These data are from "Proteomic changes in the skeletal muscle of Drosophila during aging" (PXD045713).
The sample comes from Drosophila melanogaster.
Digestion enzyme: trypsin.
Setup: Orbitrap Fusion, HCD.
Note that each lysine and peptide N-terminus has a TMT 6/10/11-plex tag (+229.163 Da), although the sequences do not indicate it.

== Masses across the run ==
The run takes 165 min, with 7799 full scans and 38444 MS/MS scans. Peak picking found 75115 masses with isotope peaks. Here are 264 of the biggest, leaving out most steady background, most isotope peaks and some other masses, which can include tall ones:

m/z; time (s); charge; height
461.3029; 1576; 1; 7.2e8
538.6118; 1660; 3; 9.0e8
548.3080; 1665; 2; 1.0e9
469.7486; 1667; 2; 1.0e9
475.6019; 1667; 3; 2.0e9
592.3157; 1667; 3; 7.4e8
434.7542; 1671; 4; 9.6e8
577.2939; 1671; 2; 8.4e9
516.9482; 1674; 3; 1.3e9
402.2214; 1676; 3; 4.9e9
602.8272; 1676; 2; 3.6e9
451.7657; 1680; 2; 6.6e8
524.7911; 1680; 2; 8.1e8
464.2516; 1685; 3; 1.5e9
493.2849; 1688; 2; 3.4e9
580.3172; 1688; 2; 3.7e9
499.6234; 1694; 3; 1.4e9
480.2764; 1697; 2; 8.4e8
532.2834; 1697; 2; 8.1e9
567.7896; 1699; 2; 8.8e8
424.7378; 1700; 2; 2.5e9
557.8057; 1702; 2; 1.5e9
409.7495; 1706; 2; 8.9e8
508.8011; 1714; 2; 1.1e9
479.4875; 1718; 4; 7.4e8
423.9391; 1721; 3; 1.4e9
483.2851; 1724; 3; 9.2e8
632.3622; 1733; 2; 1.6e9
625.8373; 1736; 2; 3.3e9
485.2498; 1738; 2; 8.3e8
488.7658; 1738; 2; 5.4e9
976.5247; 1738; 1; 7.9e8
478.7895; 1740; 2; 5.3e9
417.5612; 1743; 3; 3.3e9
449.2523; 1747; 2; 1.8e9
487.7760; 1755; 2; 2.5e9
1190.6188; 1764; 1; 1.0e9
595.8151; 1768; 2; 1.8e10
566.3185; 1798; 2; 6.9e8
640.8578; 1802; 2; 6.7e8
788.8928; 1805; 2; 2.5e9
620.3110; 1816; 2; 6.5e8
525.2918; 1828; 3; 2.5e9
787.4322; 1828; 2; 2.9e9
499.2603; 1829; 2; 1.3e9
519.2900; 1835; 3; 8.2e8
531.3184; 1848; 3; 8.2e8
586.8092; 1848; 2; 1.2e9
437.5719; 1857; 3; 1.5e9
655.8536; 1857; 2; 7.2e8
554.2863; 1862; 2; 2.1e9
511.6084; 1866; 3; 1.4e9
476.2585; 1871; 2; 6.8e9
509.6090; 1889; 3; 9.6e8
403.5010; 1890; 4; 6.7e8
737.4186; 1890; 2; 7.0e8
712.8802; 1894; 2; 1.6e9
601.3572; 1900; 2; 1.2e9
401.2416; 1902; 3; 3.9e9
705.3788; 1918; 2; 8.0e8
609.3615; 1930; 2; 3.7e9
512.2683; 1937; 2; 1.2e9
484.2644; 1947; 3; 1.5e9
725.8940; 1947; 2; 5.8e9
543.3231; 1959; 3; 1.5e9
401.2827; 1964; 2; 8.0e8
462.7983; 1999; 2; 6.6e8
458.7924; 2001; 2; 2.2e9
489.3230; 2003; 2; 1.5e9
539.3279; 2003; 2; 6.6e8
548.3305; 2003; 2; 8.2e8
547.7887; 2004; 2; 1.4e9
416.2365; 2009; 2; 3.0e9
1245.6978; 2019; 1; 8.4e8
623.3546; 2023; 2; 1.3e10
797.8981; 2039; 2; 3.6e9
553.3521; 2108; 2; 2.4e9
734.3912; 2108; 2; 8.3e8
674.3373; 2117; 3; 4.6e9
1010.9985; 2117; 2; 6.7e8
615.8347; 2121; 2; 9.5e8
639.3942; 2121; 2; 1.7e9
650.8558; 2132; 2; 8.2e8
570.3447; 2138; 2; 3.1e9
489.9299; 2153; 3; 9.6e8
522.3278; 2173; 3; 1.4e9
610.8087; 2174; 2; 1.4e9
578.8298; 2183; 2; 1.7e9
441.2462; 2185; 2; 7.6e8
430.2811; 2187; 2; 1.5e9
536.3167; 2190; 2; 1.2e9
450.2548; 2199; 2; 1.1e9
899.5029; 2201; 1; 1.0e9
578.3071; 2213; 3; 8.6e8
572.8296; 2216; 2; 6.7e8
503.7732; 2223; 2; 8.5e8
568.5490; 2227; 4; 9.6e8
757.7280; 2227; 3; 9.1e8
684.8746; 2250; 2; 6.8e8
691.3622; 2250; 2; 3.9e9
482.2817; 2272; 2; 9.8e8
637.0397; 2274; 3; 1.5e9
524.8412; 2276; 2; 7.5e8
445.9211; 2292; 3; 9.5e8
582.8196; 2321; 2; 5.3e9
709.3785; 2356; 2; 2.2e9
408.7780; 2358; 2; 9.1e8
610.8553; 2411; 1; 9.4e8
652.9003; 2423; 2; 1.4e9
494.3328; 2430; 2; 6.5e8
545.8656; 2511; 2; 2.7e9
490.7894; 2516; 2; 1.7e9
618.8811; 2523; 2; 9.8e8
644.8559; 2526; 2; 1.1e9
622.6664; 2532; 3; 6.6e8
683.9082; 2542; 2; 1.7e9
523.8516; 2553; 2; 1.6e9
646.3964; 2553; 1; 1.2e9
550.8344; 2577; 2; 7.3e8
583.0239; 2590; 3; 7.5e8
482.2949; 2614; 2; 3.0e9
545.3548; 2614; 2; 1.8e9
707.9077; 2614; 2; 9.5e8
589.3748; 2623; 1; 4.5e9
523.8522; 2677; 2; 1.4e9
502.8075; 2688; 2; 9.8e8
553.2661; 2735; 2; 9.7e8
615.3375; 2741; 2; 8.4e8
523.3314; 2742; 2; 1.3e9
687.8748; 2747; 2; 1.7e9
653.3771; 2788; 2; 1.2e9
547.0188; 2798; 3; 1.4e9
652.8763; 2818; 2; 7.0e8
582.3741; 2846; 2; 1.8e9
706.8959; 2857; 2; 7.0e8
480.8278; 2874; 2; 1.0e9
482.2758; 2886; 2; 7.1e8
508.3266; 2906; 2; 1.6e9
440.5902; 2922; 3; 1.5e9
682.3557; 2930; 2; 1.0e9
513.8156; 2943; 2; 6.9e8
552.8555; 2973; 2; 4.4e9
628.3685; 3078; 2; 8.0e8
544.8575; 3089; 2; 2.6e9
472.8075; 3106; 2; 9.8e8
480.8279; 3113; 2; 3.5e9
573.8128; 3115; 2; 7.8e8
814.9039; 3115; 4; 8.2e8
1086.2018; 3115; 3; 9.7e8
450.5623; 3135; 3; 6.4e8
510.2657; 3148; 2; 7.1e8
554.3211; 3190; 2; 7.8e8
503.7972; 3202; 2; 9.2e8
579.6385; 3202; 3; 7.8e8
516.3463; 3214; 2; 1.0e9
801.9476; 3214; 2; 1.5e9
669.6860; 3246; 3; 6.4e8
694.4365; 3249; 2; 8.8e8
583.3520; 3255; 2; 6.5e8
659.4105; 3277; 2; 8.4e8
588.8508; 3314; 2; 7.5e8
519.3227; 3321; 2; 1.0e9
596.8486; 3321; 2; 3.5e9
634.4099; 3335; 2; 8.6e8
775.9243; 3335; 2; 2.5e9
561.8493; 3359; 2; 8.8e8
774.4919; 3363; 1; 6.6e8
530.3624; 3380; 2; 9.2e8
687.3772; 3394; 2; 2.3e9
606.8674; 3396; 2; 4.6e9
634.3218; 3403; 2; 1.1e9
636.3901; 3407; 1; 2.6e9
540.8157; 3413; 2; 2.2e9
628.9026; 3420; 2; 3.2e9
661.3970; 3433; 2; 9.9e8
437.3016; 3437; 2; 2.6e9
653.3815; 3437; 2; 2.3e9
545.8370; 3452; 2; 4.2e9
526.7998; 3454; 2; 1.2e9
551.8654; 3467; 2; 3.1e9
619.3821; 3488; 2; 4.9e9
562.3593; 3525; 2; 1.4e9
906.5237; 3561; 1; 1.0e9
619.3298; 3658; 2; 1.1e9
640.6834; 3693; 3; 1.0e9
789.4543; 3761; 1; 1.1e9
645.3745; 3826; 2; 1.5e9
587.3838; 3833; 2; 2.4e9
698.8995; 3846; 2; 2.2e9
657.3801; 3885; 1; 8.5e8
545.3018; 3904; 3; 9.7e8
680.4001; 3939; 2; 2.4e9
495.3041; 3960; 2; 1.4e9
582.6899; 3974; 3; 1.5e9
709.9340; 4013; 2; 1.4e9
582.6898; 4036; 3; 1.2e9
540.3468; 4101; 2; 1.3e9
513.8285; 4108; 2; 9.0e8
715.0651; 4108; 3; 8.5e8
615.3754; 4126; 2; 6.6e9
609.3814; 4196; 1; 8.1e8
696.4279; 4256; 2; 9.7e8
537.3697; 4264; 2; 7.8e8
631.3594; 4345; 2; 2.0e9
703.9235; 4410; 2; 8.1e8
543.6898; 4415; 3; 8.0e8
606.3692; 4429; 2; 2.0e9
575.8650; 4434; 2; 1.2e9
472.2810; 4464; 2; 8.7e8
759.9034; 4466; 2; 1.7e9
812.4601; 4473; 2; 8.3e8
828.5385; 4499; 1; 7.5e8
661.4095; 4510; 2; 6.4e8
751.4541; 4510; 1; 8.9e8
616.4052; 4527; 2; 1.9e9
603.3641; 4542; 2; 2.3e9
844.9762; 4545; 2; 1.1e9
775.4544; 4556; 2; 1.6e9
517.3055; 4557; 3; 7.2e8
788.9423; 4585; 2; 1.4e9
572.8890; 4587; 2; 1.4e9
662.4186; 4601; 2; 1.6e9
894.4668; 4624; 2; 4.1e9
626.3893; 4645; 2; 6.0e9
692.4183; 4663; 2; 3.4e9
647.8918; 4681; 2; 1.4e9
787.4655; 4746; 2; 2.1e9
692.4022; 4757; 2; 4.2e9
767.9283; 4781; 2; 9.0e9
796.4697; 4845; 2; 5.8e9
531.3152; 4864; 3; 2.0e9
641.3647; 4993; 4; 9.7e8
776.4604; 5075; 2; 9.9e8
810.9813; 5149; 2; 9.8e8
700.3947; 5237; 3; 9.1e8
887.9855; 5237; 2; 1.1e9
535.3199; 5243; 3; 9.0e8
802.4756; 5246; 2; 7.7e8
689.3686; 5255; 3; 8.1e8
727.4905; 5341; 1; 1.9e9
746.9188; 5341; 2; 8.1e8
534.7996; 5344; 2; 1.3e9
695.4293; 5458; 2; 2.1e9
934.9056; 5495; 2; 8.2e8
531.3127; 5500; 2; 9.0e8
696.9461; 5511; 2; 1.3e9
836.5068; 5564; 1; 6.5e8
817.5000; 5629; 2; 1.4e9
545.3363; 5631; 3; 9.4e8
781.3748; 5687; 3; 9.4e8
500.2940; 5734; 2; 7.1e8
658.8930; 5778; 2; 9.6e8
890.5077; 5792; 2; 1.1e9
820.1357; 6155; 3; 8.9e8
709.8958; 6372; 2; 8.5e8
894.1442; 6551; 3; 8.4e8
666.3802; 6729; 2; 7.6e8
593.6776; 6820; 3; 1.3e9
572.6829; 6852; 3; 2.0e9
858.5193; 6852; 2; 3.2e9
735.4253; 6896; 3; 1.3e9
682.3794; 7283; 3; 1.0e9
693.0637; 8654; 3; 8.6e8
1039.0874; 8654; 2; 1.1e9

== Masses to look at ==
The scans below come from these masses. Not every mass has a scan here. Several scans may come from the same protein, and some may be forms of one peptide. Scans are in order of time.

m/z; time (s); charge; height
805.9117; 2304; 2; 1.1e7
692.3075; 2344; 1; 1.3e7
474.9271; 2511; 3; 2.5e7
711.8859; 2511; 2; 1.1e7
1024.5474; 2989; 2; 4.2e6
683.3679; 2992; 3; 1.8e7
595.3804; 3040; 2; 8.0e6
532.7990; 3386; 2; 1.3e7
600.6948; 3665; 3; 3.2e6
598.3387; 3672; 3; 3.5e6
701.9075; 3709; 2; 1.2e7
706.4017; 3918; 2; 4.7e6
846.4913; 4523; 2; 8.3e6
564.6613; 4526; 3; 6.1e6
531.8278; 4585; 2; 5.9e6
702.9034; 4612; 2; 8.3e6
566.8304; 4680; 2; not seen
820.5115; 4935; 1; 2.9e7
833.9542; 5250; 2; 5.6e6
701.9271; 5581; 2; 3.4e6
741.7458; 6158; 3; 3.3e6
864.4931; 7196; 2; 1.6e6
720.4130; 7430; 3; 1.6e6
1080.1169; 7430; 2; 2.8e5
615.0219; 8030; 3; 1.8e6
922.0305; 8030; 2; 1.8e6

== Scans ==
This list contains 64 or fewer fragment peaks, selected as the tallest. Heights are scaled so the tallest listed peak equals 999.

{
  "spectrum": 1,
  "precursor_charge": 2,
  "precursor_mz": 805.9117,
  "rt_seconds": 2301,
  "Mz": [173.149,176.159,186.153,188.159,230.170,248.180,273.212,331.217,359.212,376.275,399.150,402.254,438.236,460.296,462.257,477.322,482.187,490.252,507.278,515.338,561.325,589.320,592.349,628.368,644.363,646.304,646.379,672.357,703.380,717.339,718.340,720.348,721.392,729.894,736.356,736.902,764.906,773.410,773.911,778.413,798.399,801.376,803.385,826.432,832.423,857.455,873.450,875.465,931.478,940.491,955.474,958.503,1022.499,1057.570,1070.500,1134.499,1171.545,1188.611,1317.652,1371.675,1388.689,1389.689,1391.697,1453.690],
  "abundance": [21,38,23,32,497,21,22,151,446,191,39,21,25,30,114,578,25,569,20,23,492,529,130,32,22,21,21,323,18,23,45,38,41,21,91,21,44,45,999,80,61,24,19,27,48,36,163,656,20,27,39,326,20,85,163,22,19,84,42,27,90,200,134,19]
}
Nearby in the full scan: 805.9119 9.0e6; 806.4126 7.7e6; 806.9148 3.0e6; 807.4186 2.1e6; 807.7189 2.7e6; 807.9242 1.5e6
Fragment assignments: 773.911 (precursor-CH4SO++) | 875.465 (y6) | 477.322 (y2) | 490.252 (b2) | 589.320 (b3) | 230.170 (tag ion) | 561.325 (a3) | 359.212 (b1) | 958.503 (y7-CH4SO) | 672.357 (b4-CH4SO) | 376.275 (y1) | 1070.500 (b8-CH4SO) | 331.217 (a1) | 592.349 (y3) | 462.257 (a2) | 736.356 (b4) | 1057.570 (y8-CH4SO) | 1188.611 (y9-CH4SO) | 778.413 (y5) | 718.340 (b4-H2O) | 721.392 (y4) | 955.474 (b7-CH4SO) | 399.150 (internal PGED) | 857.455 (y6-H2O) | 460.296 (y2-NH3) | 826.432 (b6-CH4SO) | 438.236 (y6++) | 1134.499 (b8) | 1022.499 (y7) | 1171.545 (b9-CH4SO) | 703.380 (y4-H2O)
Potential peptides:
1) EMVM[+15.9949]PGEDTK - 99%
Source protein: Elongation factor Tu (EfTuM, Q86NS6)

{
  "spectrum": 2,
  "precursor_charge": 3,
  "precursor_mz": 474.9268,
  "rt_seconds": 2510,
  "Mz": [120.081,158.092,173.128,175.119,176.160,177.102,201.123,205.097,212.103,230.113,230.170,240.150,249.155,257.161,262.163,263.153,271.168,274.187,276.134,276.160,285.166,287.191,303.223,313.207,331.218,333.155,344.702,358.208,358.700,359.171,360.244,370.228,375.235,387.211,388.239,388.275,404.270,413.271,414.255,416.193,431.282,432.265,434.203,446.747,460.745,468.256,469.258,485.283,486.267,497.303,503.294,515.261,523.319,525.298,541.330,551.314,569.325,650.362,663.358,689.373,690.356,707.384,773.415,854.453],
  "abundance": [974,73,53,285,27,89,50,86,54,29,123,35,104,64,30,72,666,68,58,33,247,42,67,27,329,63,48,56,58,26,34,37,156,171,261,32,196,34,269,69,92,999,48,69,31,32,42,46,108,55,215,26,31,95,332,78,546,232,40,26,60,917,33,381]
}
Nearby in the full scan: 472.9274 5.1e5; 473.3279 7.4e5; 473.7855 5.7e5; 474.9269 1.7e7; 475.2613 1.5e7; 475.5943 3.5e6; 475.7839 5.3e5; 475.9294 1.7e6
Fragment assignments: 432.265 (b2) | 120.081 (imm F) | 707.384 (y6) | 569.325 (b3) | 854.453 (y7) | 541.330 (a3) | 331.218 (b1) | 175.119 (y1) | 414.255 (b2-H2O) | 285.166 (b3++) | 650.362 (y5) | 503.294 (y4) | 404.270 (a2) | 387.211 (b5++) | 375.235 (y3) | 230.170 (tag ion) | 486.267 (y4-NH3) | 177.102 (internal FG-CO) | 205.097 (internal FG) | 551.314 (b3-H2O) | 158.092 (y1-NH3) | 274.187 (y2) | 303.223 (a1) | 257.161 (y2-NH3) | 333.155 (internal GFQ) | 690.356 (y6-NH3) | 276.134 (internal FQ) | 358.700 (b4++) | 358.208 (y3-NH3) | 212.103 (internal QT-H2O) | 173.128 (internal TV-CO) | 201.123 (internal TV) | 434.203 (internal GFQT) | 485.283 (y4-H2O) | 276.160 (b3-H2O++) | 773.415 (b5) | 460.745 (b6++) | 230.113 (internal QT) | 689.373 (y6-H2O)
Potential peptides:
1) TTHFGFQTVR - 99%
Source protein: 2-methoxy-6-polyprenyl-1,4-benzoquinol methylase, mitochondrial (Coq5, Q9VYF8)

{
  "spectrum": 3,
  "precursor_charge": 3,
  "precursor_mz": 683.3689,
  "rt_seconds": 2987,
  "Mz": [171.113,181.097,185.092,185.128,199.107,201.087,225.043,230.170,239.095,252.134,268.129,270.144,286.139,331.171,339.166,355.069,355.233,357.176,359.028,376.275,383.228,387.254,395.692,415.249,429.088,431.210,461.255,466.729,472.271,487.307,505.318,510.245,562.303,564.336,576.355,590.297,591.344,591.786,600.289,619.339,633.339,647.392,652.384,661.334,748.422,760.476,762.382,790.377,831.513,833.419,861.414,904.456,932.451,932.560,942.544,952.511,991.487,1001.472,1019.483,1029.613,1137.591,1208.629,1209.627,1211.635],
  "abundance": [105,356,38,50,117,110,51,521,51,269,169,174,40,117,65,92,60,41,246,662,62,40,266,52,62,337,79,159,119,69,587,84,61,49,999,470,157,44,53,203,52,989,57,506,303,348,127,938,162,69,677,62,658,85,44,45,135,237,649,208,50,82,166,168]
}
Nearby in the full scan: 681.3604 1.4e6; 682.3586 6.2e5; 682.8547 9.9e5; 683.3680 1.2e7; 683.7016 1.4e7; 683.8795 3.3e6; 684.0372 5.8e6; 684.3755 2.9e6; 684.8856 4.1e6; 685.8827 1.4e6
Fragment assignments: 576.355 (y3) | 647.392 (y4) | 790.377 (b6) | 861.414 (b7) | 376.275 (y1) | 932.451 (b8) | 1019.483 (b9) | 505.318 (y2) | 230.170 (tag ion) | 661.334 (b5) | 590.297 (b4) | 181.097 (internal PT-H2O) | 760.476 (y5) | 252.134 (internal PTA-H2O) | 1001.472 (b9-H2O) | 1029.613 (y8) | 270.144 (internal PTA) | 268.129 (internal SPT-H2O) | 831.513 (y6) | 762.382 (a6) | 199.107 (internal PT) | 201.087 (internal EA) | 171.113 (internal PT-CO) | 932.560 (y7) | 461.255 (b3) | 487.307 (y2-H2O) | 833.419 (a7) | 383.228 (internal PTAL) | 904.456 (a8) | 562.303 (a4) | 633.339 (a5) | 185.128 (internal AL) | 357.176 (internal ASPT) | 286.139 (internal SPT) | 185.092 (internal SP)
Potential peptides:
1) SGSEAEAASPTALAAEK - 99%
Source protein: UBX domain-containing protein 4 (anon-WO0172774.24, Q9Y114)
Probable co-eluting peptide: GGAGFPSGMK/2 at m/z 683.88, with 415.249 (b3) | 472.271 (b4) | 564.336 (y3) | 619.339 (b5) | 748.422 (y5) | 952.511 (y7) | 991.487 (b9)

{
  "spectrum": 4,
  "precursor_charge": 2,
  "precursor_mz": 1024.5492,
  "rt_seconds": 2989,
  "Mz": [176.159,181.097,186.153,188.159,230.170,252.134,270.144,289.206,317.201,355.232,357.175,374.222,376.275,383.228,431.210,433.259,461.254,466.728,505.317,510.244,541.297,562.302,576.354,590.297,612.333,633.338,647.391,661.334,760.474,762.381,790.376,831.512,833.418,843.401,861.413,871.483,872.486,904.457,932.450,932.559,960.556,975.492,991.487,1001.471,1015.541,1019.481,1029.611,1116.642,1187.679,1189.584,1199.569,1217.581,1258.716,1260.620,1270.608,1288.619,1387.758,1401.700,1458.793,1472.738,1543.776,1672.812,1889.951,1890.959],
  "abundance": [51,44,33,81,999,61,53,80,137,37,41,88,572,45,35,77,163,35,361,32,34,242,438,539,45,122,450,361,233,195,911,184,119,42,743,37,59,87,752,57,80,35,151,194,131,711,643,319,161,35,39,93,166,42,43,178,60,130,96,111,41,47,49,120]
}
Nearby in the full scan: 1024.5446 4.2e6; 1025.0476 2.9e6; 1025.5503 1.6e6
The same neutral mass as scan 3, in a different charge state and at about the same time. The peaks in common include that scan's y1, y2, y3, y4, y5, y6, y7 and y8.
Fragment assignments: 230.170 (tag ion) | 790.376 (b6) | 932.450 (b8) | 861.413 (b7) | 1019.481 (b9) | 1029.611 (y8) | 376.275 (y1) | 590.297 (b4) | 647.391 (y4) | 576.354 (y3) | 505.317 (y2) | 661.334 (b5) | 1116.642 (y9) | 562.302 (a4) | 760.474 (y5) | 762.381 (a6) | 1001.471 (b9-H2O) | 831.512 (y6) | 1288.619 (b12) | 1258.716 (y11) | 461.254 (b3) | 1187.679 (y10) | 991.487 (a9) | 317.201 (b1) | 1015.541 (precursor-H2O++) | 1401.700 (b13) | 633.338 (a5) | 833.418 (a7) | 1472.738 (b14) | 1458.793 (y13) | 1217.581 (b11) | 374.222 (b2) | 904.457 (a8) | 289.206 (a1) | 433.259 (a3) | 252.134 (internal PTA-H2O) | 1387.758 (y12) | 932.559 (y7) | 270.144 (internal PTA) | 1672.812 (b16) | 383.228 (internal PTAL) | 1270.608 (b12-H2O) | 843.401 (b7-H2O) | 1260.620 (a12) | 1543.776 (b15) | 357.175 (internal ASPT) | 1199.569 (b11-H2O) | 1189.584 (a11)
Potential peptides:
1) SGSEAEAASPTALAAEK - 99%
Source protein: UBX domain-containing protein 4 (anon-WO0172774.24, Q9Y114)

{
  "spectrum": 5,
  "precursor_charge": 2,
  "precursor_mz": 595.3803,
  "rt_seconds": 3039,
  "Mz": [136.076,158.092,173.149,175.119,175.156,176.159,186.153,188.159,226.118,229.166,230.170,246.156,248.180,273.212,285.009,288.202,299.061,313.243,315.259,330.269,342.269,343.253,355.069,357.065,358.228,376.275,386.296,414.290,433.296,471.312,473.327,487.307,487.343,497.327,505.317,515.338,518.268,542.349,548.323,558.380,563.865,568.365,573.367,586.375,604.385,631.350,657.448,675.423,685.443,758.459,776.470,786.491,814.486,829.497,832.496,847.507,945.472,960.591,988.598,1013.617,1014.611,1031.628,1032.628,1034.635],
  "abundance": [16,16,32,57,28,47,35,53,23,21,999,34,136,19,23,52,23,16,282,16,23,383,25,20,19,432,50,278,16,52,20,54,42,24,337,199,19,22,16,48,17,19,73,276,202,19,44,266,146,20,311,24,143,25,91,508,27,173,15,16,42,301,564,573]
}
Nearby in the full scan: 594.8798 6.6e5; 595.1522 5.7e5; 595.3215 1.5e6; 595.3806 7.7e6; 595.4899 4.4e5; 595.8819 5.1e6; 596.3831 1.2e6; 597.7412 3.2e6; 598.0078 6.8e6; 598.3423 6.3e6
Fragment assignments: 230.170 (tag ion) | 847.507 (y6) | 376.275 (y1) | 343.253 (b1) | 505.317 (y2) | 776.470 (y5) | 315.259 (a1) | 414.290 (b2) | 586.375 (b4) | 675.423 (y4) | 604.385 (y3) | 515.338 (b3) | 685.443 (b5) | 814.486 (b6) | 487.307 (y2-H2O) | 386.296 (a2) | 558.380 (a4) | 657.448 (a5) | 487.343 (a3) | 829.497 (y6-H2O) | 786.491 (a6) | 497.327 (b3-H2O) | 758.459 (y5-H2O) | 568.365 (b4-H2O)
Potential peptides:
1) IATAVEK - 99%
Source protein: Enolase (Eno, P15007)

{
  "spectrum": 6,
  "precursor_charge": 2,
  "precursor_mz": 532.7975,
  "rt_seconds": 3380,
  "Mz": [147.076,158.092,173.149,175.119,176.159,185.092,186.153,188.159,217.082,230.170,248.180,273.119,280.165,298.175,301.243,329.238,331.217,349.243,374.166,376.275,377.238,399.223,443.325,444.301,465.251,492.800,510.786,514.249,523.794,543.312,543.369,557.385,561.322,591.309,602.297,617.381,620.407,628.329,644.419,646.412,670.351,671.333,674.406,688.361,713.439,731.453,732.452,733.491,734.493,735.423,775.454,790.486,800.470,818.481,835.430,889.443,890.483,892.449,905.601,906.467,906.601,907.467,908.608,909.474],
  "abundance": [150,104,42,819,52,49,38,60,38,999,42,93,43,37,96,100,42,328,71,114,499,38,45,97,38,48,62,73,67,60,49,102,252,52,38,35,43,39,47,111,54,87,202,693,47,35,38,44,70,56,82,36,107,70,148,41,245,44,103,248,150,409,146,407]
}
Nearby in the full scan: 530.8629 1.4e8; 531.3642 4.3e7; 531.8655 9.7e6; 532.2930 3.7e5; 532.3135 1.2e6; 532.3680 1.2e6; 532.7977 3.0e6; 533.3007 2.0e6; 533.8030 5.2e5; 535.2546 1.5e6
Fragment assignments: 230.170 (tag ion) | 175.119 (y1) | 688.361 (y6) | 377.238 (b1) | 349.243 (a1) | 561.322 (b3) | 890.483 (b6) | 674.406 (b4) | 646.412 (a4) | 158.092 (y1-NH3) | 273.119 (y2-NH3) | 671.333 (y6-NH3) | 775.454 (b5) | 514.249 (internal PSLTD) | 374.166 (y3-NH3) | 523.794 (precursor-H2O++) | 543.312 (b3-H2O) | 670.351 (y6-H2O) | 591.309 (y5) | 185.092 (internal PS) | 280.165 (internal PSL-H2O) | 217.082 (internal TD) | 399.223 (internal PSLT) | 298.175 (internal PSL)
Potential peptides:
1) FPSLTDR - 99%
Source protein: Dynactin subunit 4 (DCTN4-p62, Q7K130)

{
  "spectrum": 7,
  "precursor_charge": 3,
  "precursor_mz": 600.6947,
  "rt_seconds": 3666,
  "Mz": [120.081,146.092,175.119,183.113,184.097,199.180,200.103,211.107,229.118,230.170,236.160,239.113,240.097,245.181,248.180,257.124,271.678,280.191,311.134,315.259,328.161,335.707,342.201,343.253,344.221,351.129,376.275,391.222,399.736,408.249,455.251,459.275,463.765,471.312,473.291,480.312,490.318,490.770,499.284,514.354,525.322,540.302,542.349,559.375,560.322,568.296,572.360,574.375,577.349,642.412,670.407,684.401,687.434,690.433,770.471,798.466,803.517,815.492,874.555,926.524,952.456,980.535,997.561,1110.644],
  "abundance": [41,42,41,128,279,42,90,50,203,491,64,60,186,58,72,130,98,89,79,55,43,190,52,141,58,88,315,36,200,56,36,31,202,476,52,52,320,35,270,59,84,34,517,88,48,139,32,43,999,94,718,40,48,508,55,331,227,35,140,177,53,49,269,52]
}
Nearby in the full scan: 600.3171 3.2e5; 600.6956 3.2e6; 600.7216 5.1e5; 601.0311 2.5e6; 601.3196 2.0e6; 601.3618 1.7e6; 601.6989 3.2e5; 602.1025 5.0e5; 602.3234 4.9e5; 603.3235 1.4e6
Fragment assignments: 577.349 (y3) | 670.407 (b4) | 542.349 (b3) | 690.433 (y4) | 230.170 (tag ion) | 471.312 (b2) | 798.466 (b5) | 490.318 (y2) | 376.275 (y1) | 997.561 (b7) | 803.517 (y5) | 926.524 (b6) | 343.253 (b1) | 874.555 (y6) | 257.124 (internal QQ) | 642.412 (a4) | 200.103 (internal QA) | 525.322 (b3-NH3) | 514.354 (a3) | 770.471 (a5) | 315.259 (a1) | 1110.644 (b8) | 473.291 (y2-NH3) | 980.535 (b7-NH3) | 560.322 (y3-NH3) | 328.161 (internal QAQ)
Potential peptides:
1) LQAQQQALLSNK - 99%
Source protein: Solute carrier family 25 protein Shawn (Shawn, Q9VWG0)

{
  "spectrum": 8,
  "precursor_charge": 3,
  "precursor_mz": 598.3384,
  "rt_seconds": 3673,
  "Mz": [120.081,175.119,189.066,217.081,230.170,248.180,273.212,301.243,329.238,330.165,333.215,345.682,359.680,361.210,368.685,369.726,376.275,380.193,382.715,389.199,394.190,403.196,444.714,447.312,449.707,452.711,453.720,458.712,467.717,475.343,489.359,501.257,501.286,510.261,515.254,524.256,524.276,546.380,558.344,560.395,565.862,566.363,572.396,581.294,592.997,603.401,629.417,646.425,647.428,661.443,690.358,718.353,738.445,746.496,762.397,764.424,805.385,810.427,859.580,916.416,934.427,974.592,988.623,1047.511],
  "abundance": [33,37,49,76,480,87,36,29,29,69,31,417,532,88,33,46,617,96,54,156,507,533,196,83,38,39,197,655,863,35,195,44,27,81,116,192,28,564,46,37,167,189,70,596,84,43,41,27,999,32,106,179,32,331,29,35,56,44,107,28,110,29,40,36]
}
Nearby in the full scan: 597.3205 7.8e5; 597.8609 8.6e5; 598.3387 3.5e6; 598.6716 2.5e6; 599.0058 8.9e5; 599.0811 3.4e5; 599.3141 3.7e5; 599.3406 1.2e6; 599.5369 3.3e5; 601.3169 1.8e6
Fragment assignments: 647.428 (y4) | 467.717 (b6++) | 458.712 (b6-H2O++) | 376.275 (y1) | 581.294 (b3) | 546.380 (y3) | 403.196 (b5++) | 359.680 (b4++) | 394.190 (b5-H2O++) | 230.170 (tag ion) | 746.496 (y5) | 489.359 (y2) | 524.256 (b7++) | 718.353 (b4) | 515.254 (b7-H2O++) | 934.427 (b6) | 859.580 (y6) | 690.358 (a4) | 361.210 (b1) | 217.081 (internal SE) | 330.165 (internal SEL) | 805.385 (b5) | 629.417 (y4-H2O) | 988.623 (y7) | 1047.511 (b7) | 333.215 (a1) | 524.276 (b2) | 916.416 (b6-H2O)
Potential peptides:
1) MYGHSELVTGLK - 99%
Source protein: WD repeat domain 62, isoform G (Wdr62, M9PB01)

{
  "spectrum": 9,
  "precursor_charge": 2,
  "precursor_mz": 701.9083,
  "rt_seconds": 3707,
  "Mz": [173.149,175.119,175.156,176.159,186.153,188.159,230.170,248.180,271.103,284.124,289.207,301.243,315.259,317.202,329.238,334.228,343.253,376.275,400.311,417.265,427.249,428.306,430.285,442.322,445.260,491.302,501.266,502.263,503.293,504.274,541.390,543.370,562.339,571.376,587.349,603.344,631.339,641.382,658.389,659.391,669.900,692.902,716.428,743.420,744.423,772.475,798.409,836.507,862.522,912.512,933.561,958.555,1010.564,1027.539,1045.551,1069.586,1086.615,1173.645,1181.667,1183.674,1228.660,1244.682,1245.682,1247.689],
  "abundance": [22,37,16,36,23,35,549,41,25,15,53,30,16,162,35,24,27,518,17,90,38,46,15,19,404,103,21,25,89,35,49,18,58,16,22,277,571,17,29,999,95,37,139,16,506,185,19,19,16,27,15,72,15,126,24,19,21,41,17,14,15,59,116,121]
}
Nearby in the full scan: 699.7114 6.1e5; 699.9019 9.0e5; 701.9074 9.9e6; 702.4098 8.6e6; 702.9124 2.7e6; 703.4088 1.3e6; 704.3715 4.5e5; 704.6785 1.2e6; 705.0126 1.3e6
Fragment assignments: 659.391 (y4) | 631.339 (b3) | 230.170 (tag ion) | 376.275 (y1) | 744.423 (b4) | 445.260 (b2) | 603.344 (a3) | 772.475 (y5) | 317.202 (b1) | 716.428 (a4) | 1027.539 (b7) | 491.302 (y2) | 417.265 (a2) | 958.555 (y6) | 562.339 (y3) | 289.207 (a1) | 427.249 (b2-H2O) | 692.902 (precursor-H2O++) | 912.512 (b6) | 1086.615 (y7) | 1069.586 (y7-NH3) | 641.382 (y4-H2O) | 284.124 (internal PAD)
Potential peptides:
1) SQWLPADK - 99%
Source protein: Enolase (Eno, P15007)

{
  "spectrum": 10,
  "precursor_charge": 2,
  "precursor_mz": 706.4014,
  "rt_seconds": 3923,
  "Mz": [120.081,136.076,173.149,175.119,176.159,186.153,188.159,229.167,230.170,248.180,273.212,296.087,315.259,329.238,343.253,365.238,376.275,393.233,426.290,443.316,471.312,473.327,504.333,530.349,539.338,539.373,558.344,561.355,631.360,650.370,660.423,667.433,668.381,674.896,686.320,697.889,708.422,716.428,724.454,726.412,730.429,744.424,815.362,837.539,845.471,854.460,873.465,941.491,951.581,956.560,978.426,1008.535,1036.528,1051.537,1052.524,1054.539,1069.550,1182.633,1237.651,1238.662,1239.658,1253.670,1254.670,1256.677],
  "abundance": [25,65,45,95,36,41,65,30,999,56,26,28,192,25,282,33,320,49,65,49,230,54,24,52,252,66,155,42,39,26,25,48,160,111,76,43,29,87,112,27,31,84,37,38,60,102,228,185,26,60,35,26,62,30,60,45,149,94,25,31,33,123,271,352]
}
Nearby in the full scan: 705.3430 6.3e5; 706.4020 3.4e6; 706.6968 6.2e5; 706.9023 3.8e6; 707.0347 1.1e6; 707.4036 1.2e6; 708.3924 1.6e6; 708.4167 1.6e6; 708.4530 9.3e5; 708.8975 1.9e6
Fragment assignments: 230.170 (tag ion) | 376.275 (y1) | 343.253 (b1) | 539.338 (y2) | 471.312 (b2) | 873.465 (b5) | 315.259 (a1) | 941.491 (y5) | 668.381 (y3) | 558.344 (b3) | 1069.550 (y6) | 854.460 (y4) | 716.428 (a4) | 744.424 (b4) | 136.076 (imm Y) | 1036.528 (b6) | 1052.524 (y6-NH3) | 845.471 (a5) | 530.349 (a3) | 443.316 (a2) | 697.889 (precursor-NH3++) | 1051.537 (y6-H2O) | 726.412 (b4-H2O) | 650.370 (y3-H2O) | 1008.535 (a6)
Potential peptides:
1) LQSWEYK - 99%
Source protein: Protein gone early (goe, Q9XZ14)

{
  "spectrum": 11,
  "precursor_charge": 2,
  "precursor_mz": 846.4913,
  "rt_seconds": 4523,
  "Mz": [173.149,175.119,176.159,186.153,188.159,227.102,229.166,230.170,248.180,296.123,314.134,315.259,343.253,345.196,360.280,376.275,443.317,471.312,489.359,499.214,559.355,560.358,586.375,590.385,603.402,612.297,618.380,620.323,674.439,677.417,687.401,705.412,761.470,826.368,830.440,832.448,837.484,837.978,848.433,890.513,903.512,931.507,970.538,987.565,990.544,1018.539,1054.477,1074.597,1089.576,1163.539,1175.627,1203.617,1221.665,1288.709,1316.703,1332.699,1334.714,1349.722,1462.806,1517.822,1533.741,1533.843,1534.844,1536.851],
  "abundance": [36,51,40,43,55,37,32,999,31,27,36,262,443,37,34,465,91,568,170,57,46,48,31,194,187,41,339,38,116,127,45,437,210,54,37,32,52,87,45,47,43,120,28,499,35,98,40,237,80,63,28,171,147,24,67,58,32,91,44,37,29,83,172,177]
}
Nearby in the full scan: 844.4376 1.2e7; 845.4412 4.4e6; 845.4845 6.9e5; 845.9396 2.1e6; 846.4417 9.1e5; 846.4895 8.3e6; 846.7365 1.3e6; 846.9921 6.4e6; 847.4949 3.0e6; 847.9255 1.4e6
Fragment assignments: 230.170 (tag ion) | 471.312 (b2) | 987.565 (y7) | 376.275 (y1) | 343.253 (b1) | 705.412 (b4) | 618.380 (b3) | 315.259 (a1) | 1074.597 (y8) | 761.470 (y5) | 590.385 (a3) | 603.402 (y3) | 1203.617 (b9) | 489.359 (y2) | 1221.665 (y9) | 677.417 (a4) | 931.507 (b6) | 674.439 (y4) | 1018.539 (b7) | 1349.722 (y10) | 443.317 (a2) | 837.978 (precursor-NH3++) | 1089.576 (b8) | 1316.703 (b10) | 1332.699 (y10-NH3) | 499.214 (internal PESAN) | 837.484 (precursor-H2O++) | 890.513 (y6) | 687.401 (b4-H2O) | 903.512 (a6) | 612.297 (internal PESANI) | 227.102 (internal PE) | 314.134 (internal SPE) | 990.544 (a7) | 586.375 (y3-NH3) | 970.538 (y7-NH3) | 1175.627 (a9) | 296.123 (internal SPE-H2O) | 1288.709 (a10)
Potential peptides:
1) LQFSPESANIK - 99%
Source protein: Uninflatable, isoform C (uif, E1JHA6)

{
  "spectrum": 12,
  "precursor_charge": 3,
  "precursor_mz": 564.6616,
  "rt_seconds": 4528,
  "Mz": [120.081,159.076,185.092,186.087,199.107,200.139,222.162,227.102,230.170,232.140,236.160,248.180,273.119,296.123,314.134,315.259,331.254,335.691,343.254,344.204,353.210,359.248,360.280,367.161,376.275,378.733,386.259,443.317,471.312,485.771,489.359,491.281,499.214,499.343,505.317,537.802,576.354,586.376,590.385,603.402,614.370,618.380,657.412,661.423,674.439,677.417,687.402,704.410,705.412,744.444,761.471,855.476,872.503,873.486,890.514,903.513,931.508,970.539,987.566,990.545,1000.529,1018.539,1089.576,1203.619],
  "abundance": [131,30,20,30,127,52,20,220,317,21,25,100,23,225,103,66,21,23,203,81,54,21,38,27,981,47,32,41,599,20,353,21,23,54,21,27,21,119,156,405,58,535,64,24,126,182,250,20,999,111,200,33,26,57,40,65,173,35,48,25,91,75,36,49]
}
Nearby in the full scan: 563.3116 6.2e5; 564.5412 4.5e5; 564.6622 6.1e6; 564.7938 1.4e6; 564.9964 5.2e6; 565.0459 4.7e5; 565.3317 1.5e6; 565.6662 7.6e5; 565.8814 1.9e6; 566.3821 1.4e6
The same neutral mass as scan 11, in a different charge state and at about the same time. Shared peaks include scan 11's b9, y1, y2, y3, y4, y5, y6 and y7.
Fragment assignments: 705.412 (b4) | 376.275 (y1) | 471.312 (b2) | 618.380 (b3) | 603.402 (y3) | 489.359 (y2) | 230.170 (tag ion) | 687.402 (b4-H2O) | 296.123 (internal SPE-H2O) | 227.102 (internal PE) | 343.254 (b1) | 761.471 (y5) | 677.417 (a4) | 931.508 (b6) | 590.385 (a3) | 120.081 (imm F) | 199.107 (internal PE-CO) | 674.439 (y4) | 586.376 (y3-NH3) | 744.444 (y5-NH3) | 314.134 (internal SPE) | 1000.529 (b7-H2O) | 1018.539 (b7) | 315.259 (a1) | 903.513 (a6) | 657.412 (y4-NH3) | 873.486 (y6-NH3) | 1203.619 (b9) | 987.566 (y7) | 443.317 (a2) | 890.514 (y6) | 1089.576 (b8) | 970.539 (y7-NH3) | 159.076 (internal SA) | 186.087 (internal AN) | 537.802 (y8++) | 872.503 (y6-H2O) | 990.545 (a7) | 499.214 (internal PESAN) | 273.119 (internal SAN) | 359.248 (y1-NH3) | 185.092 (internal SP) | 485.771 (y7-NH3++)
Potential peptides:
1) LQFSPESANIK - 99%
Source protein: Uninflatable, isoform C (uif, E1JHA6)

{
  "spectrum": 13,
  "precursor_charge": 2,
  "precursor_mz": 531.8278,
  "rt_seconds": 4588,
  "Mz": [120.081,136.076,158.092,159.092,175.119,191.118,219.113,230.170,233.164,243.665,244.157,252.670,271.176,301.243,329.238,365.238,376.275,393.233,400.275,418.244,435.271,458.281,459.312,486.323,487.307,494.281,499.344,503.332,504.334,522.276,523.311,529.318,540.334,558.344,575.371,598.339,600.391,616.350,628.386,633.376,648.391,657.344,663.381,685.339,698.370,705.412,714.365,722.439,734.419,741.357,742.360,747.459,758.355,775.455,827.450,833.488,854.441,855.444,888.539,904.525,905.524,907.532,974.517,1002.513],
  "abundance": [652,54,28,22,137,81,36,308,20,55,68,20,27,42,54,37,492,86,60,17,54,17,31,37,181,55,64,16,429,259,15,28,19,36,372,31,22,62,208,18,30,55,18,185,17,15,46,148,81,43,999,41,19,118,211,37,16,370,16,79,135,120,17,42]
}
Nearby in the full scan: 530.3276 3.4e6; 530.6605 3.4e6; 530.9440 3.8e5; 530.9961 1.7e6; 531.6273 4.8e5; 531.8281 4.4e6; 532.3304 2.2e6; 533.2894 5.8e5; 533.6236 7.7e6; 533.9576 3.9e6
Fragment assignments: 120.081 (imm F) | 230.170 (tag ion) | 628.386 (b4) | 175.119 (y1) | 775.455 (b5) | 734.419 (y6) | 499.344 (b3) | 400.275 (b2) | 435.271 (y3) | 329.238 (b1) | 301.243 (a1) | 747.459 (a5) | 158.092 (y1-NH3) | 271.176 (y2-NH3) | 600.391 (a4) | 663.381 (y5) | 418.244 (y3-NH3) | 888.539 (b6) | 523.311 (precursor-NH3++)
Potential peptides:
1) VAVEFLR - 99%
Source protein: Nuclear pore protein (Nup93-2, Q9VFE7)

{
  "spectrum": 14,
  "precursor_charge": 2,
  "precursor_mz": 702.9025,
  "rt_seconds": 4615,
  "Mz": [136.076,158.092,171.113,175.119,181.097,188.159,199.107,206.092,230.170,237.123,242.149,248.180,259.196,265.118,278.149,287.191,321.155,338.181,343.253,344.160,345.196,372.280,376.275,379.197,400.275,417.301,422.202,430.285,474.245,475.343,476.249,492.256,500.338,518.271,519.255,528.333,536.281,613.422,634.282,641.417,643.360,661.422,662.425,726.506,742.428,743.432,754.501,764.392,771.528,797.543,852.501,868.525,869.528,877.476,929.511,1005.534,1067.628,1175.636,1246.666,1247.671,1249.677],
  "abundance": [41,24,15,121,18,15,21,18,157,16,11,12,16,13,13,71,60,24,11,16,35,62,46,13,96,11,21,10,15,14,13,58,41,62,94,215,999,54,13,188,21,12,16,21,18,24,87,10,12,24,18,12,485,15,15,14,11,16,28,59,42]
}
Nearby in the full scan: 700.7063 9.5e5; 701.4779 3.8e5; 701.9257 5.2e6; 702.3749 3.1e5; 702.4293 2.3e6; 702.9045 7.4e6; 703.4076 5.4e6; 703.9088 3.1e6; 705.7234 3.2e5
Fragment assignments: 536.281 (y4) | 869.528 (b6) | 528.333 (b3) | 641.417 (b4) | 230.170 (tag ion) | 175.119 (y1) | 400.275 (b2) | 519.255 (y4-NH3) | 754.501 (b5) | 287.191 (b1) | 372.280 (a2) | 518.271 (y4-H2O) | 321.155 (y2-NH3) | 613.422 (a4) | 136.076 (imm Y) | 500.338 (a3) | 338.181 (y2) | 158.092 (y1-NH3) | 199.107 (internal PT) | 422.202 (y3-NH3) | 726.506 (a5) | 181.097 (internal PT-H2O) | 852.501 (b6-NH3) | 237.123 (internal TY-CO) | 259.196 (a1) | 171.113 (internal PT-CO) | 877.476 (y7) | 1005.534 (y8) | 634.282 (y5-NH3) | 265.118 (internal TY) | 1067.628 (b8) | 242.149 (internal LQ) | 764.392 (y6)
Potential peptides:
1) GLQLIDPTYR - 99%
Source protein: Ras modification protein ERF4 (Dmel\CG5447, A0A0B4KH14)

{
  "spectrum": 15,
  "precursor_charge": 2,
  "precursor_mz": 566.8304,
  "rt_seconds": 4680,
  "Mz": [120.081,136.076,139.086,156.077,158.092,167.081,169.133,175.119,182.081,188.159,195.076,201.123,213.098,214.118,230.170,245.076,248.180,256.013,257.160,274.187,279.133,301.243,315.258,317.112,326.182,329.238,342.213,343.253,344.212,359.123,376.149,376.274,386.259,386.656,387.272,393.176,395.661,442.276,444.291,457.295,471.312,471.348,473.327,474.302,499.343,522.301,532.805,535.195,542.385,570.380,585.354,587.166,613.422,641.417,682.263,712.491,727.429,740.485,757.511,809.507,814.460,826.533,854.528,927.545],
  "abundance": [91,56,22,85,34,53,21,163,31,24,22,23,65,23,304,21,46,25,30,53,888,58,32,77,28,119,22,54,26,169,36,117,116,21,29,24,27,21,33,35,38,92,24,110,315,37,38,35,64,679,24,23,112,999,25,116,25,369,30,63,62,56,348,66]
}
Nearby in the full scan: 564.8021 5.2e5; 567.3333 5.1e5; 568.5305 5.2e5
Fragment assignments: 641.417 (b5) | 279.133 (y2) | 570.380 (b4) | 740.485 (b6) | 854.528 (b7) | 499.343 (b3) | 230.170 (tag ion) | 329.238 (b1) | 712.491 (a6) | 386.259 (b2) | 613.422 (a5) | 471.348 (a3) | 542.385 (a4) | 301.243 (a1) | 826.533 (a7) | 136.076 (imm Y) | 376.149 (y3-NH3) | 182.081 (y1) | 393.176 (y3) | 214.118 (internal VN)
Potential peptides:
1) VGLAAVNPY - 95%
Source protein: LP09875p (Dmel\CG12075, Q9W3B8)

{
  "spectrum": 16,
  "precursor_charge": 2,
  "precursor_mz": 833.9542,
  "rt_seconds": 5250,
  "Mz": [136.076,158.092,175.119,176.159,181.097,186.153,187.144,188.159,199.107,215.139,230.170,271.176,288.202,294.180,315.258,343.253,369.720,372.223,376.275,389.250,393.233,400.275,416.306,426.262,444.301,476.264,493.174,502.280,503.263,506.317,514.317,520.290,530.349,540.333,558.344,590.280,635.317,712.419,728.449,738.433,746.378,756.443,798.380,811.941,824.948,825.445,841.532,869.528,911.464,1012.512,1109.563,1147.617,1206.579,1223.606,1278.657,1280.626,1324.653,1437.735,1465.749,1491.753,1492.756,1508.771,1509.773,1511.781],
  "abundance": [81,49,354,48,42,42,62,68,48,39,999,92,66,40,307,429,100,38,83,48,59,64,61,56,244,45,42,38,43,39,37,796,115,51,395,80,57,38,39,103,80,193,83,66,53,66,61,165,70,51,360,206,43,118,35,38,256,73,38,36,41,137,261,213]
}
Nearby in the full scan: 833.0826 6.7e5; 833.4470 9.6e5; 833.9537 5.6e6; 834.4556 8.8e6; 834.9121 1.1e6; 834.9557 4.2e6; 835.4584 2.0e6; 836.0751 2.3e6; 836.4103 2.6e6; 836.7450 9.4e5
Fragment assignments: 230.170 (tag ion) | 520.290 (y4) | 343.253 (b1) | 558.344 (b3) | 1109.563 (y9) | 175.119 (y1) | 315.258 (a1) | 1324.653 (y11) | 444.301 (b2) | 1147.617 (b8) | 756.443 (b5) | 869.528 (b6) | 1223.606 (y10) | 530.349 (a3) | 738.433 (b5-H2O) | 271.176 (y2-NH3) | 798.380 (y6) | 136.076 (imm Y) | 590.280 (internal PTIYD) | 911.464 (y7) | 288.202 (y2) | 825.445 (precursor-NH3++) | 187.144 (internal TI-CO) | 841.532 (a6) | 416.306 (a2) | 635.317 (y5) | 824.948 (precursor-H2O++) | 1012.512 (y8) | 540.333 (b3-H2O) | 158.092 (y1-NH3) | 389.250 (y3) | 199.107 (internal PT) | 1206.579 (y10-NH3) | 503.263 (y4-NH3) | 181.097 (internal PT-H2O) | 215.139 (internal TI) | 728.449 (a5) | 502.280 (y4-H2O) | 372.223 (y3-NH3) | 1278.657 (b9)
Potential peptides:
1) LTNPTIYDMTIR - 99%
Source protein: Dynactin subunit 4 (DCTN4-p62, Q7K130)

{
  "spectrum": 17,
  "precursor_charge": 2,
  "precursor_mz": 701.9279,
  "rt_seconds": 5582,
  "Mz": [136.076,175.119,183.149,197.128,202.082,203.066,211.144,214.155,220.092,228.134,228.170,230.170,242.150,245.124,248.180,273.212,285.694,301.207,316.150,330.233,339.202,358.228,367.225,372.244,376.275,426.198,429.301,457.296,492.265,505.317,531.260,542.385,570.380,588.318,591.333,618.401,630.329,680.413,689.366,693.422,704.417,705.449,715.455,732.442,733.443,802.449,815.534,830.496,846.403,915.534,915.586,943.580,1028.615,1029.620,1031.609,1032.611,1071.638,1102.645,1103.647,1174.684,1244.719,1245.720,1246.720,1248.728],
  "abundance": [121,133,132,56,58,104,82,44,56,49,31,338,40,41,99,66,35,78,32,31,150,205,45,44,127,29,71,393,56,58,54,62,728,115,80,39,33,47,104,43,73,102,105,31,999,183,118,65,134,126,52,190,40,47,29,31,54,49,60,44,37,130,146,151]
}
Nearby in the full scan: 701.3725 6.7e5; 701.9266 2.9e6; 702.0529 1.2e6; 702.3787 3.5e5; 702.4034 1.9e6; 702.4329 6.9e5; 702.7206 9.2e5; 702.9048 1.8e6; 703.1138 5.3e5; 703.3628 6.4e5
Fragment assignments: 230.170 (tag ion) | 802.449 (b6) | 175.119 (y1) | 915.534 (b7) | 815.534 (y7) | 588.318 (b4) | 689.366 (b5) | 301.207 (b1) | 273.212 (a1) | 1103.647 (y10 M+1) | 1102.645 (y10) | 1029.620 (b8 M+1) | 372.244 (b2) | 245.124 (y2-NH3) | 1028.615 (b8) | 1032.611 (y9 M+1) | 1031.609 (y9)
Potential peptides:
1) AATDTLLLLSR - 99%
Source protein: Ectopic P granules protein 5 homolog (Epg5, Q9VE34)

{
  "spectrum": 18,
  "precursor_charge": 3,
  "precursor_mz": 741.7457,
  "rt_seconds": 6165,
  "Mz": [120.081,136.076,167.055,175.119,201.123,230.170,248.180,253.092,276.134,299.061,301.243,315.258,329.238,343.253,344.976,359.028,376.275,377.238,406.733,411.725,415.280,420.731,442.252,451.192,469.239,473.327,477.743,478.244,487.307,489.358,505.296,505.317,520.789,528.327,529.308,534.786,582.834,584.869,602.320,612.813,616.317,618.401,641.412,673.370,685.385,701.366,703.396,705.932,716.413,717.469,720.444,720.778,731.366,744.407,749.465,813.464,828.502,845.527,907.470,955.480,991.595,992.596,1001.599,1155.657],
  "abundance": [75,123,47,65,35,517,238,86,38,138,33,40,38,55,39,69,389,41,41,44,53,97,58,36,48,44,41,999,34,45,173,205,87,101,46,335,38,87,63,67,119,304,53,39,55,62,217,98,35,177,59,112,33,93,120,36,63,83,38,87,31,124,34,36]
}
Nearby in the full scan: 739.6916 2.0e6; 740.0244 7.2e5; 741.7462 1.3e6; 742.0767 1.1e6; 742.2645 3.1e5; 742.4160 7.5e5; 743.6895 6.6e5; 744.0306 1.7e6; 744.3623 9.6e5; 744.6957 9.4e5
Fragment assignments: 478.244 (b6++) | 230.170 (tag ion) | 376.275 (y1) | 534.786 (b7++) | 618.401 (y3) | 703.396 (b4) | 505.317 (y2) | 717.469 (y4) | 505.296 (b2) | 992.596 (y6) | 136.076 (imm Y) | 616.317 (b8++) | 420.731 (b5++) | 955.480 (b6) | 253.092 (internal HD) | 845.527 (y5) | 120.081 (imm F) | 828.502 (y5-NH3) | 685.385 (b4-H2O) | 469.239 (b6-H2O++) | 411.725 (b5-H2O++) | 377.238 (b1) | 276.134 (internal FQ) | 451.192 (internal PTHD) | 1155.657 (y7) | 487.307 (y2-H2O)
Potential peptides:
1) FQPTHDLYFQVLEK - 99%
Source protein: Ectopic P granules protein 5 homolog (Epg5, Q9VE34)

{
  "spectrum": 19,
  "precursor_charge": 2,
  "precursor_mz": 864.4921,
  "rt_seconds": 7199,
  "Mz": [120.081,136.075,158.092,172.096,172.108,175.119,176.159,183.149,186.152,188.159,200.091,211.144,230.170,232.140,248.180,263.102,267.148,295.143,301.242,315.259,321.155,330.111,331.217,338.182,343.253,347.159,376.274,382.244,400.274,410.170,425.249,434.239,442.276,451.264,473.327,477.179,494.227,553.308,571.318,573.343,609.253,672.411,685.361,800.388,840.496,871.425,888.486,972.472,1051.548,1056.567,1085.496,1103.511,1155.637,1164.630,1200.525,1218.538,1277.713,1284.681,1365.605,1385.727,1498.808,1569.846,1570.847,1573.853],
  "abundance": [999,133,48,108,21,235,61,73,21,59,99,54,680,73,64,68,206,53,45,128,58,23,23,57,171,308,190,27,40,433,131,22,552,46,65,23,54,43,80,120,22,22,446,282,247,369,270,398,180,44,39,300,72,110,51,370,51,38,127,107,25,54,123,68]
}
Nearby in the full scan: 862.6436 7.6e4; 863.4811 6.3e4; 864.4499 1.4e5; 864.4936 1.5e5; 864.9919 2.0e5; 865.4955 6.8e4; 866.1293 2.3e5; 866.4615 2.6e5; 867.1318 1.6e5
Fragment assignments: 230.170 (tag ion) | 888.486 (b6) | 840.496 (y6) | 175.119 (y1) | 1051.548 (b7) | 343.253 (b1) | 136.075 (imm Y) | 315.259 (a1) | 573.343 (b3) | 1164.630 (b8) | 1385.727 (y11) | 1155.637 (y9) | 321.155 (y2-NH3) | 338.182 (y2) | 1277.713 (b9) | 158.092 (y1-NH3) | 451.264 (y3) | 1056.567 (y8) | 1284.681 (y10) | 672.411 (b4) | 434.239 (y3-NH3)
Potential peptides:
1) LTEVTDYIIIYR - 99%
Source protein: Insulin-like receptor (InR, P09208)

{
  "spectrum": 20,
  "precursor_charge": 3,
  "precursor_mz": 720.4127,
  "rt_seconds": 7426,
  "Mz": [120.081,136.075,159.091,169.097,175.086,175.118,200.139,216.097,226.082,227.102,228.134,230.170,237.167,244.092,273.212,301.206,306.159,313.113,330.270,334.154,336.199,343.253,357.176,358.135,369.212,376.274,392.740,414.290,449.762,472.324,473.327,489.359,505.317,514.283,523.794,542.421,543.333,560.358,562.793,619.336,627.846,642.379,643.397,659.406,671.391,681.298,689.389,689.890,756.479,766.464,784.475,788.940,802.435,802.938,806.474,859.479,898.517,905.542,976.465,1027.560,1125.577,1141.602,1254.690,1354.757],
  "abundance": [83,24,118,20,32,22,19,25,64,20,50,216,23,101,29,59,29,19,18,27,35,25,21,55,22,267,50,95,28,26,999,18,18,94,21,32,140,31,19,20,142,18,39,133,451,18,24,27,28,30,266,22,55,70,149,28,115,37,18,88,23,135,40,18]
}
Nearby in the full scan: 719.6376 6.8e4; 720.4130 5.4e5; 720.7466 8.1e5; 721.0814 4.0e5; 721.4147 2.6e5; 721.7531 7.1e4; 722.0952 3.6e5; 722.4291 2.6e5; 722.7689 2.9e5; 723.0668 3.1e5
Fragment assignments: 473.327 (y2) | 671.391 (b4) | 376.274 (y1) | 784.475 (b5) | 230.170 (tag ion) | 806.474 (y4) | 543.333 (b3) | 1141.602 (b8) | 659.406 (y3) | 159.091 (imm W) | 898.517 (b6) | 244.092 (internal NE) | 414.290 (b2) | 1027.560 (b7) | 120.081 (imm F) | 226.082 (internal NE-H2O) | 301.206 (b1) | 358.135 (internal NEN) | 228.134 (internal IN) | 1254.690 (b9) | 643.397 (a4) | 905.542 (y5) | 766.464 (b5-H2O) | 306.159 (internal FW-CO) | 273.212 (a1) | 756.479 (a5) | 334.154 (internal FW) | 216.097 (internal NE-CO) | 237.167 (y2++) | 357.176 (internal INE) | 200.139 (internal IN-CO) | 642.379 (y3-NH3)
Potential peptides:
1) AIEQINENLVFWPK - 99%
Source protein: Protein MAK16 homolog (Rbm13, Q9W3B2)

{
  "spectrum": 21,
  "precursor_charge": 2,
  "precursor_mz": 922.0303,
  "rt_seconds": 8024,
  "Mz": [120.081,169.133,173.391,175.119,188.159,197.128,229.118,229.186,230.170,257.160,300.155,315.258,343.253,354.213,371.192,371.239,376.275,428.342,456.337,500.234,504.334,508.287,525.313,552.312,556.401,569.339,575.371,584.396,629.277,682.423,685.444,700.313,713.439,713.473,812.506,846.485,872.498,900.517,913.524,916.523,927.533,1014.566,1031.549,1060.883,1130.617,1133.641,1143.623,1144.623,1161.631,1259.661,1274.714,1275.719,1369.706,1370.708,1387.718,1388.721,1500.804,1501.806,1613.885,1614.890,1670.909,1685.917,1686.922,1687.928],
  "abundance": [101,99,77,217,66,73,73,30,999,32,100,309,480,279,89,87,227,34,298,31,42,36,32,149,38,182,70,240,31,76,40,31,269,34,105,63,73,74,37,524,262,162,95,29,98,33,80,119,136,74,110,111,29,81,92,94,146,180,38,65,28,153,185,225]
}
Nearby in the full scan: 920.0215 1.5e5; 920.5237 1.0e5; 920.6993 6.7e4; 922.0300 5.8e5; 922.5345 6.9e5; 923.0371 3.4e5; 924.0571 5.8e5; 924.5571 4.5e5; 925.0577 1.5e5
Fragment assignments: 230.170 (tag ion) | 916.523 (y8) | 343.253 (b1) | 315.258 (a1) | 456.337 (b2) | 354.213 (y3-NH3) | 713.439 (b4) | 927.533 (b6) | 584.396 (b3) | 175.119 (y1) | 569.339 (y5) | 1501.806 (y13 M+1) | 1014.566 (b7) | 552.312 (y5-NH3) | 1500.804 (y13) | 1161.631 (b8) | 1275.719 (b9 M+1) | 1274.714 (b9) | 812.506 (b5) | 120.081 (imm F) | 169.133 (internal PV-CO) | 1130.617 (y10) | 1031.549 (y9) | 1388.721 (y12 M+1) | 1387.718 (y12) | 371.192 (internal LQE) | 371.239 (y3) | 1143.623 (b8-H2O) | 682.423 (y6) | 1259.661 (y11) | 229.118 (internal EV) | 197.128 (internal PV) | 685.444 (a4) | 556.401 (a3) | 428.342 (a2) | 1133.641 (a8) | 257.160 (y2-NH3) | 1369.706 (y12-H2O)
Potential peptides:
1) LLQEVDSFIPTPVR - 99%
Source protein: Elongation factor Tu (EfTuM, Q86NS6)

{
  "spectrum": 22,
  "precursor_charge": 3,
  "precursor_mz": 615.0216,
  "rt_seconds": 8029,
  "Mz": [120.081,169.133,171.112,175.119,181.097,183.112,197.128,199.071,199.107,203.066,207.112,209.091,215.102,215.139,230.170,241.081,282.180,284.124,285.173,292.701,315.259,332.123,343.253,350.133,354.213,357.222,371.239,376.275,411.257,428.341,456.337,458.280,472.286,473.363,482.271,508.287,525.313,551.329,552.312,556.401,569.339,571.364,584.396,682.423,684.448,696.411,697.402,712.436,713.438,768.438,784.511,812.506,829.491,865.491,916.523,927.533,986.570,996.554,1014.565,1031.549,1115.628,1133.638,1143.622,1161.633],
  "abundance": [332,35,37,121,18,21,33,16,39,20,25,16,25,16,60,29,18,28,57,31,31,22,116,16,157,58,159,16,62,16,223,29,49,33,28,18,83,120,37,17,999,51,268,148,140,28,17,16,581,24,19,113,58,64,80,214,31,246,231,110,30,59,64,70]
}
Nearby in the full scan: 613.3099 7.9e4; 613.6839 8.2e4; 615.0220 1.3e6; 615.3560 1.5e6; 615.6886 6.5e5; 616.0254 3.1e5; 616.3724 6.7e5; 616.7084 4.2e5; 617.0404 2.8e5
Same neutral mass as scan 21, at another charge and at about the same time. Recurring here: that scan's b7, b8, y1, y3, y5, y6, y8 and y9.
Fragment assignments: 569.339 (y5) | 713.438 (b4) | 120.081 (imm F) | 584.396 (b3) | 996.554 (b7-H2O) | 1014.565 (b7) | 456.337 (b2) | 927.533 (b6) | 371.239 (y3) | 354.213 (y3-NH3) | 682.423 (y6) | 175.119 (y1) | 551.329 (y5-H2O) | 343.253 (b1) | 812.506 (b5) | 1031.549 (y9) | 916.523 (y8) | 1161.633 (b8) | 1143.622 (b8-H2O) | 230.170 (tag ion) | 1133.638 (a8) | 829.491 (y7) | 285.173 (y5++) | 472.286 (y4) | 199.107 (internal PT) | 552.312 (y5-NH3) | 171.112 (internal PT-CO) | 169.133 (internal PV-CO) | 197.128 (internal PV) | 986.570 (a7) | 315.259 (a1) | 696.411 (b4-NH3) | 215.102 (internal VD) | 332.123 (internal DSF-H2O) | 203.066 (internal DS) | 784.511 (a5) | 181.097 (internal PT-H2O) | 556.401 (a3) | 350.133 (internal DSF) | 428.341 (a2)
Potential peptides:
1) LLQEVDSFIPTPVR - 99%
Source protein: Elongation factor Tu (EfTuM, Q86NS6)

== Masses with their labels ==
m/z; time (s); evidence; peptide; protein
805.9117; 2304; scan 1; EMVM[+15.9949]PGEDTK; EfTuM
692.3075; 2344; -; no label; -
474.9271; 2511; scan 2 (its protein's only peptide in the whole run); TTHFGFQTVR; Coq5 (rests on one peptide)
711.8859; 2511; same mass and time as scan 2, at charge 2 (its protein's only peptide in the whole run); TTHFGFQTVR; Coq5 (rests on one peptide)
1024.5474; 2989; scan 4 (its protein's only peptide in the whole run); SGSEAEAASPTALAAEK; UBX domain-containing protein 4 (Q9Y114) (rests on one peptide)
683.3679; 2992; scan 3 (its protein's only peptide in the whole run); SGSEAEAASPTALAAEK; UBX domain-containing protein 4 (Q9Y114) (rests on one peptide)
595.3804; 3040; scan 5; IATAVEK; Eno
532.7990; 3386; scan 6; FPSLTDR; DCTN4-p62
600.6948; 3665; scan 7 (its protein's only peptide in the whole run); LQAQQQALLSNK; Shawn (rests on one peptide)
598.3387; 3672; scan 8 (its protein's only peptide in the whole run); MYGHSELVTGLK; Wdr62 (rests on one peptide)
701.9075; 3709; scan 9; SQWLPADK; Eno
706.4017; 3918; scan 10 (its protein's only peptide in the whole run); LQSWEYK; goe (rests on one peptide)
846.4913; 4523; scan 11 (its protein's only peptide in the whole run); LQFSPESANIK; uif (rests on one peptide)
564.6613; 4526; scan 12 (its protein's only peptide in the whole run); LQFSPESANIK; uif (rests on one peptide)
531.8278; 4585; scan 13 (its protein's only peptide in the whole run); VAVEFLR; Nup93-2 (rests on one peptide)
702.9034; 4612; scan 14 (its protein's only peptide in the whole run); GLQLIDPTYR; Ras modification protein ERF4 (A0A0B4KH14) (rests on one peptide)
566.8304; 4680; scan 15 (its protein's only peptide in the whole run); VGLAAVNPY; LP09875p (Q9W3B8) (rests on one peptide)
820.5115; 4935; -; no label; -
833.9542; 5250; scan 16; LTNPTIYDMTIR; DCTN4-p62
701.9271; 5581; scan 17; AATDTLLLLSR; Epg5
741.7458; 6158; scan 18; FQPTHDLYFQVLEK; Epg5
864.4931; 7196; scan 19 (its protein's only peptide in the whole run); LTEVTDYIIIYR; InR (rests on one peptide)
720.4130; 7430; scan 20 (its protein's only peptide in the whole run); AIEQINENLVFWPK; Rbm13 (rests on one peptide)
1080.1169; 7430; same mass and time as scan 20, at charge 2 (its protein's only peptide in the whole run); AIEQINENLVFWPK; Rbm13 (rests on one peptide)
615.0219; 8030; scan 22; LLQEVDSFIPTPVR; EfTuM
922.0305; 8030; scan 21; LLQEVDSFIPTPVR; EfTuM

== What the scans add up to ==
- Scans 1, 21 and 22: 2 peptides of Elongation factor Tu (EfTuM, Q86NS6). These scans cover residues 263-276 and 419-428 of its 489 residues.
- Scans 5 and 9: 2 peptides of Enolase (Eno, P15007). These scans cover residues 336-343 and 396-402 of its 500 residues.
- Scans 6 and 16: 2 peptides of Dynactin subunit 4 (DCTN4-p62, Q7K130). These scans cover residues 197-203 and 342-353 of its 514 residues.
- Scans 17 and 18: 2 peptides of Ectopic P granules protein 5 homolog (Epg5, Q9VE34). These scans cover residues 1549-1562 and 1755-1765 of its 2455 residues.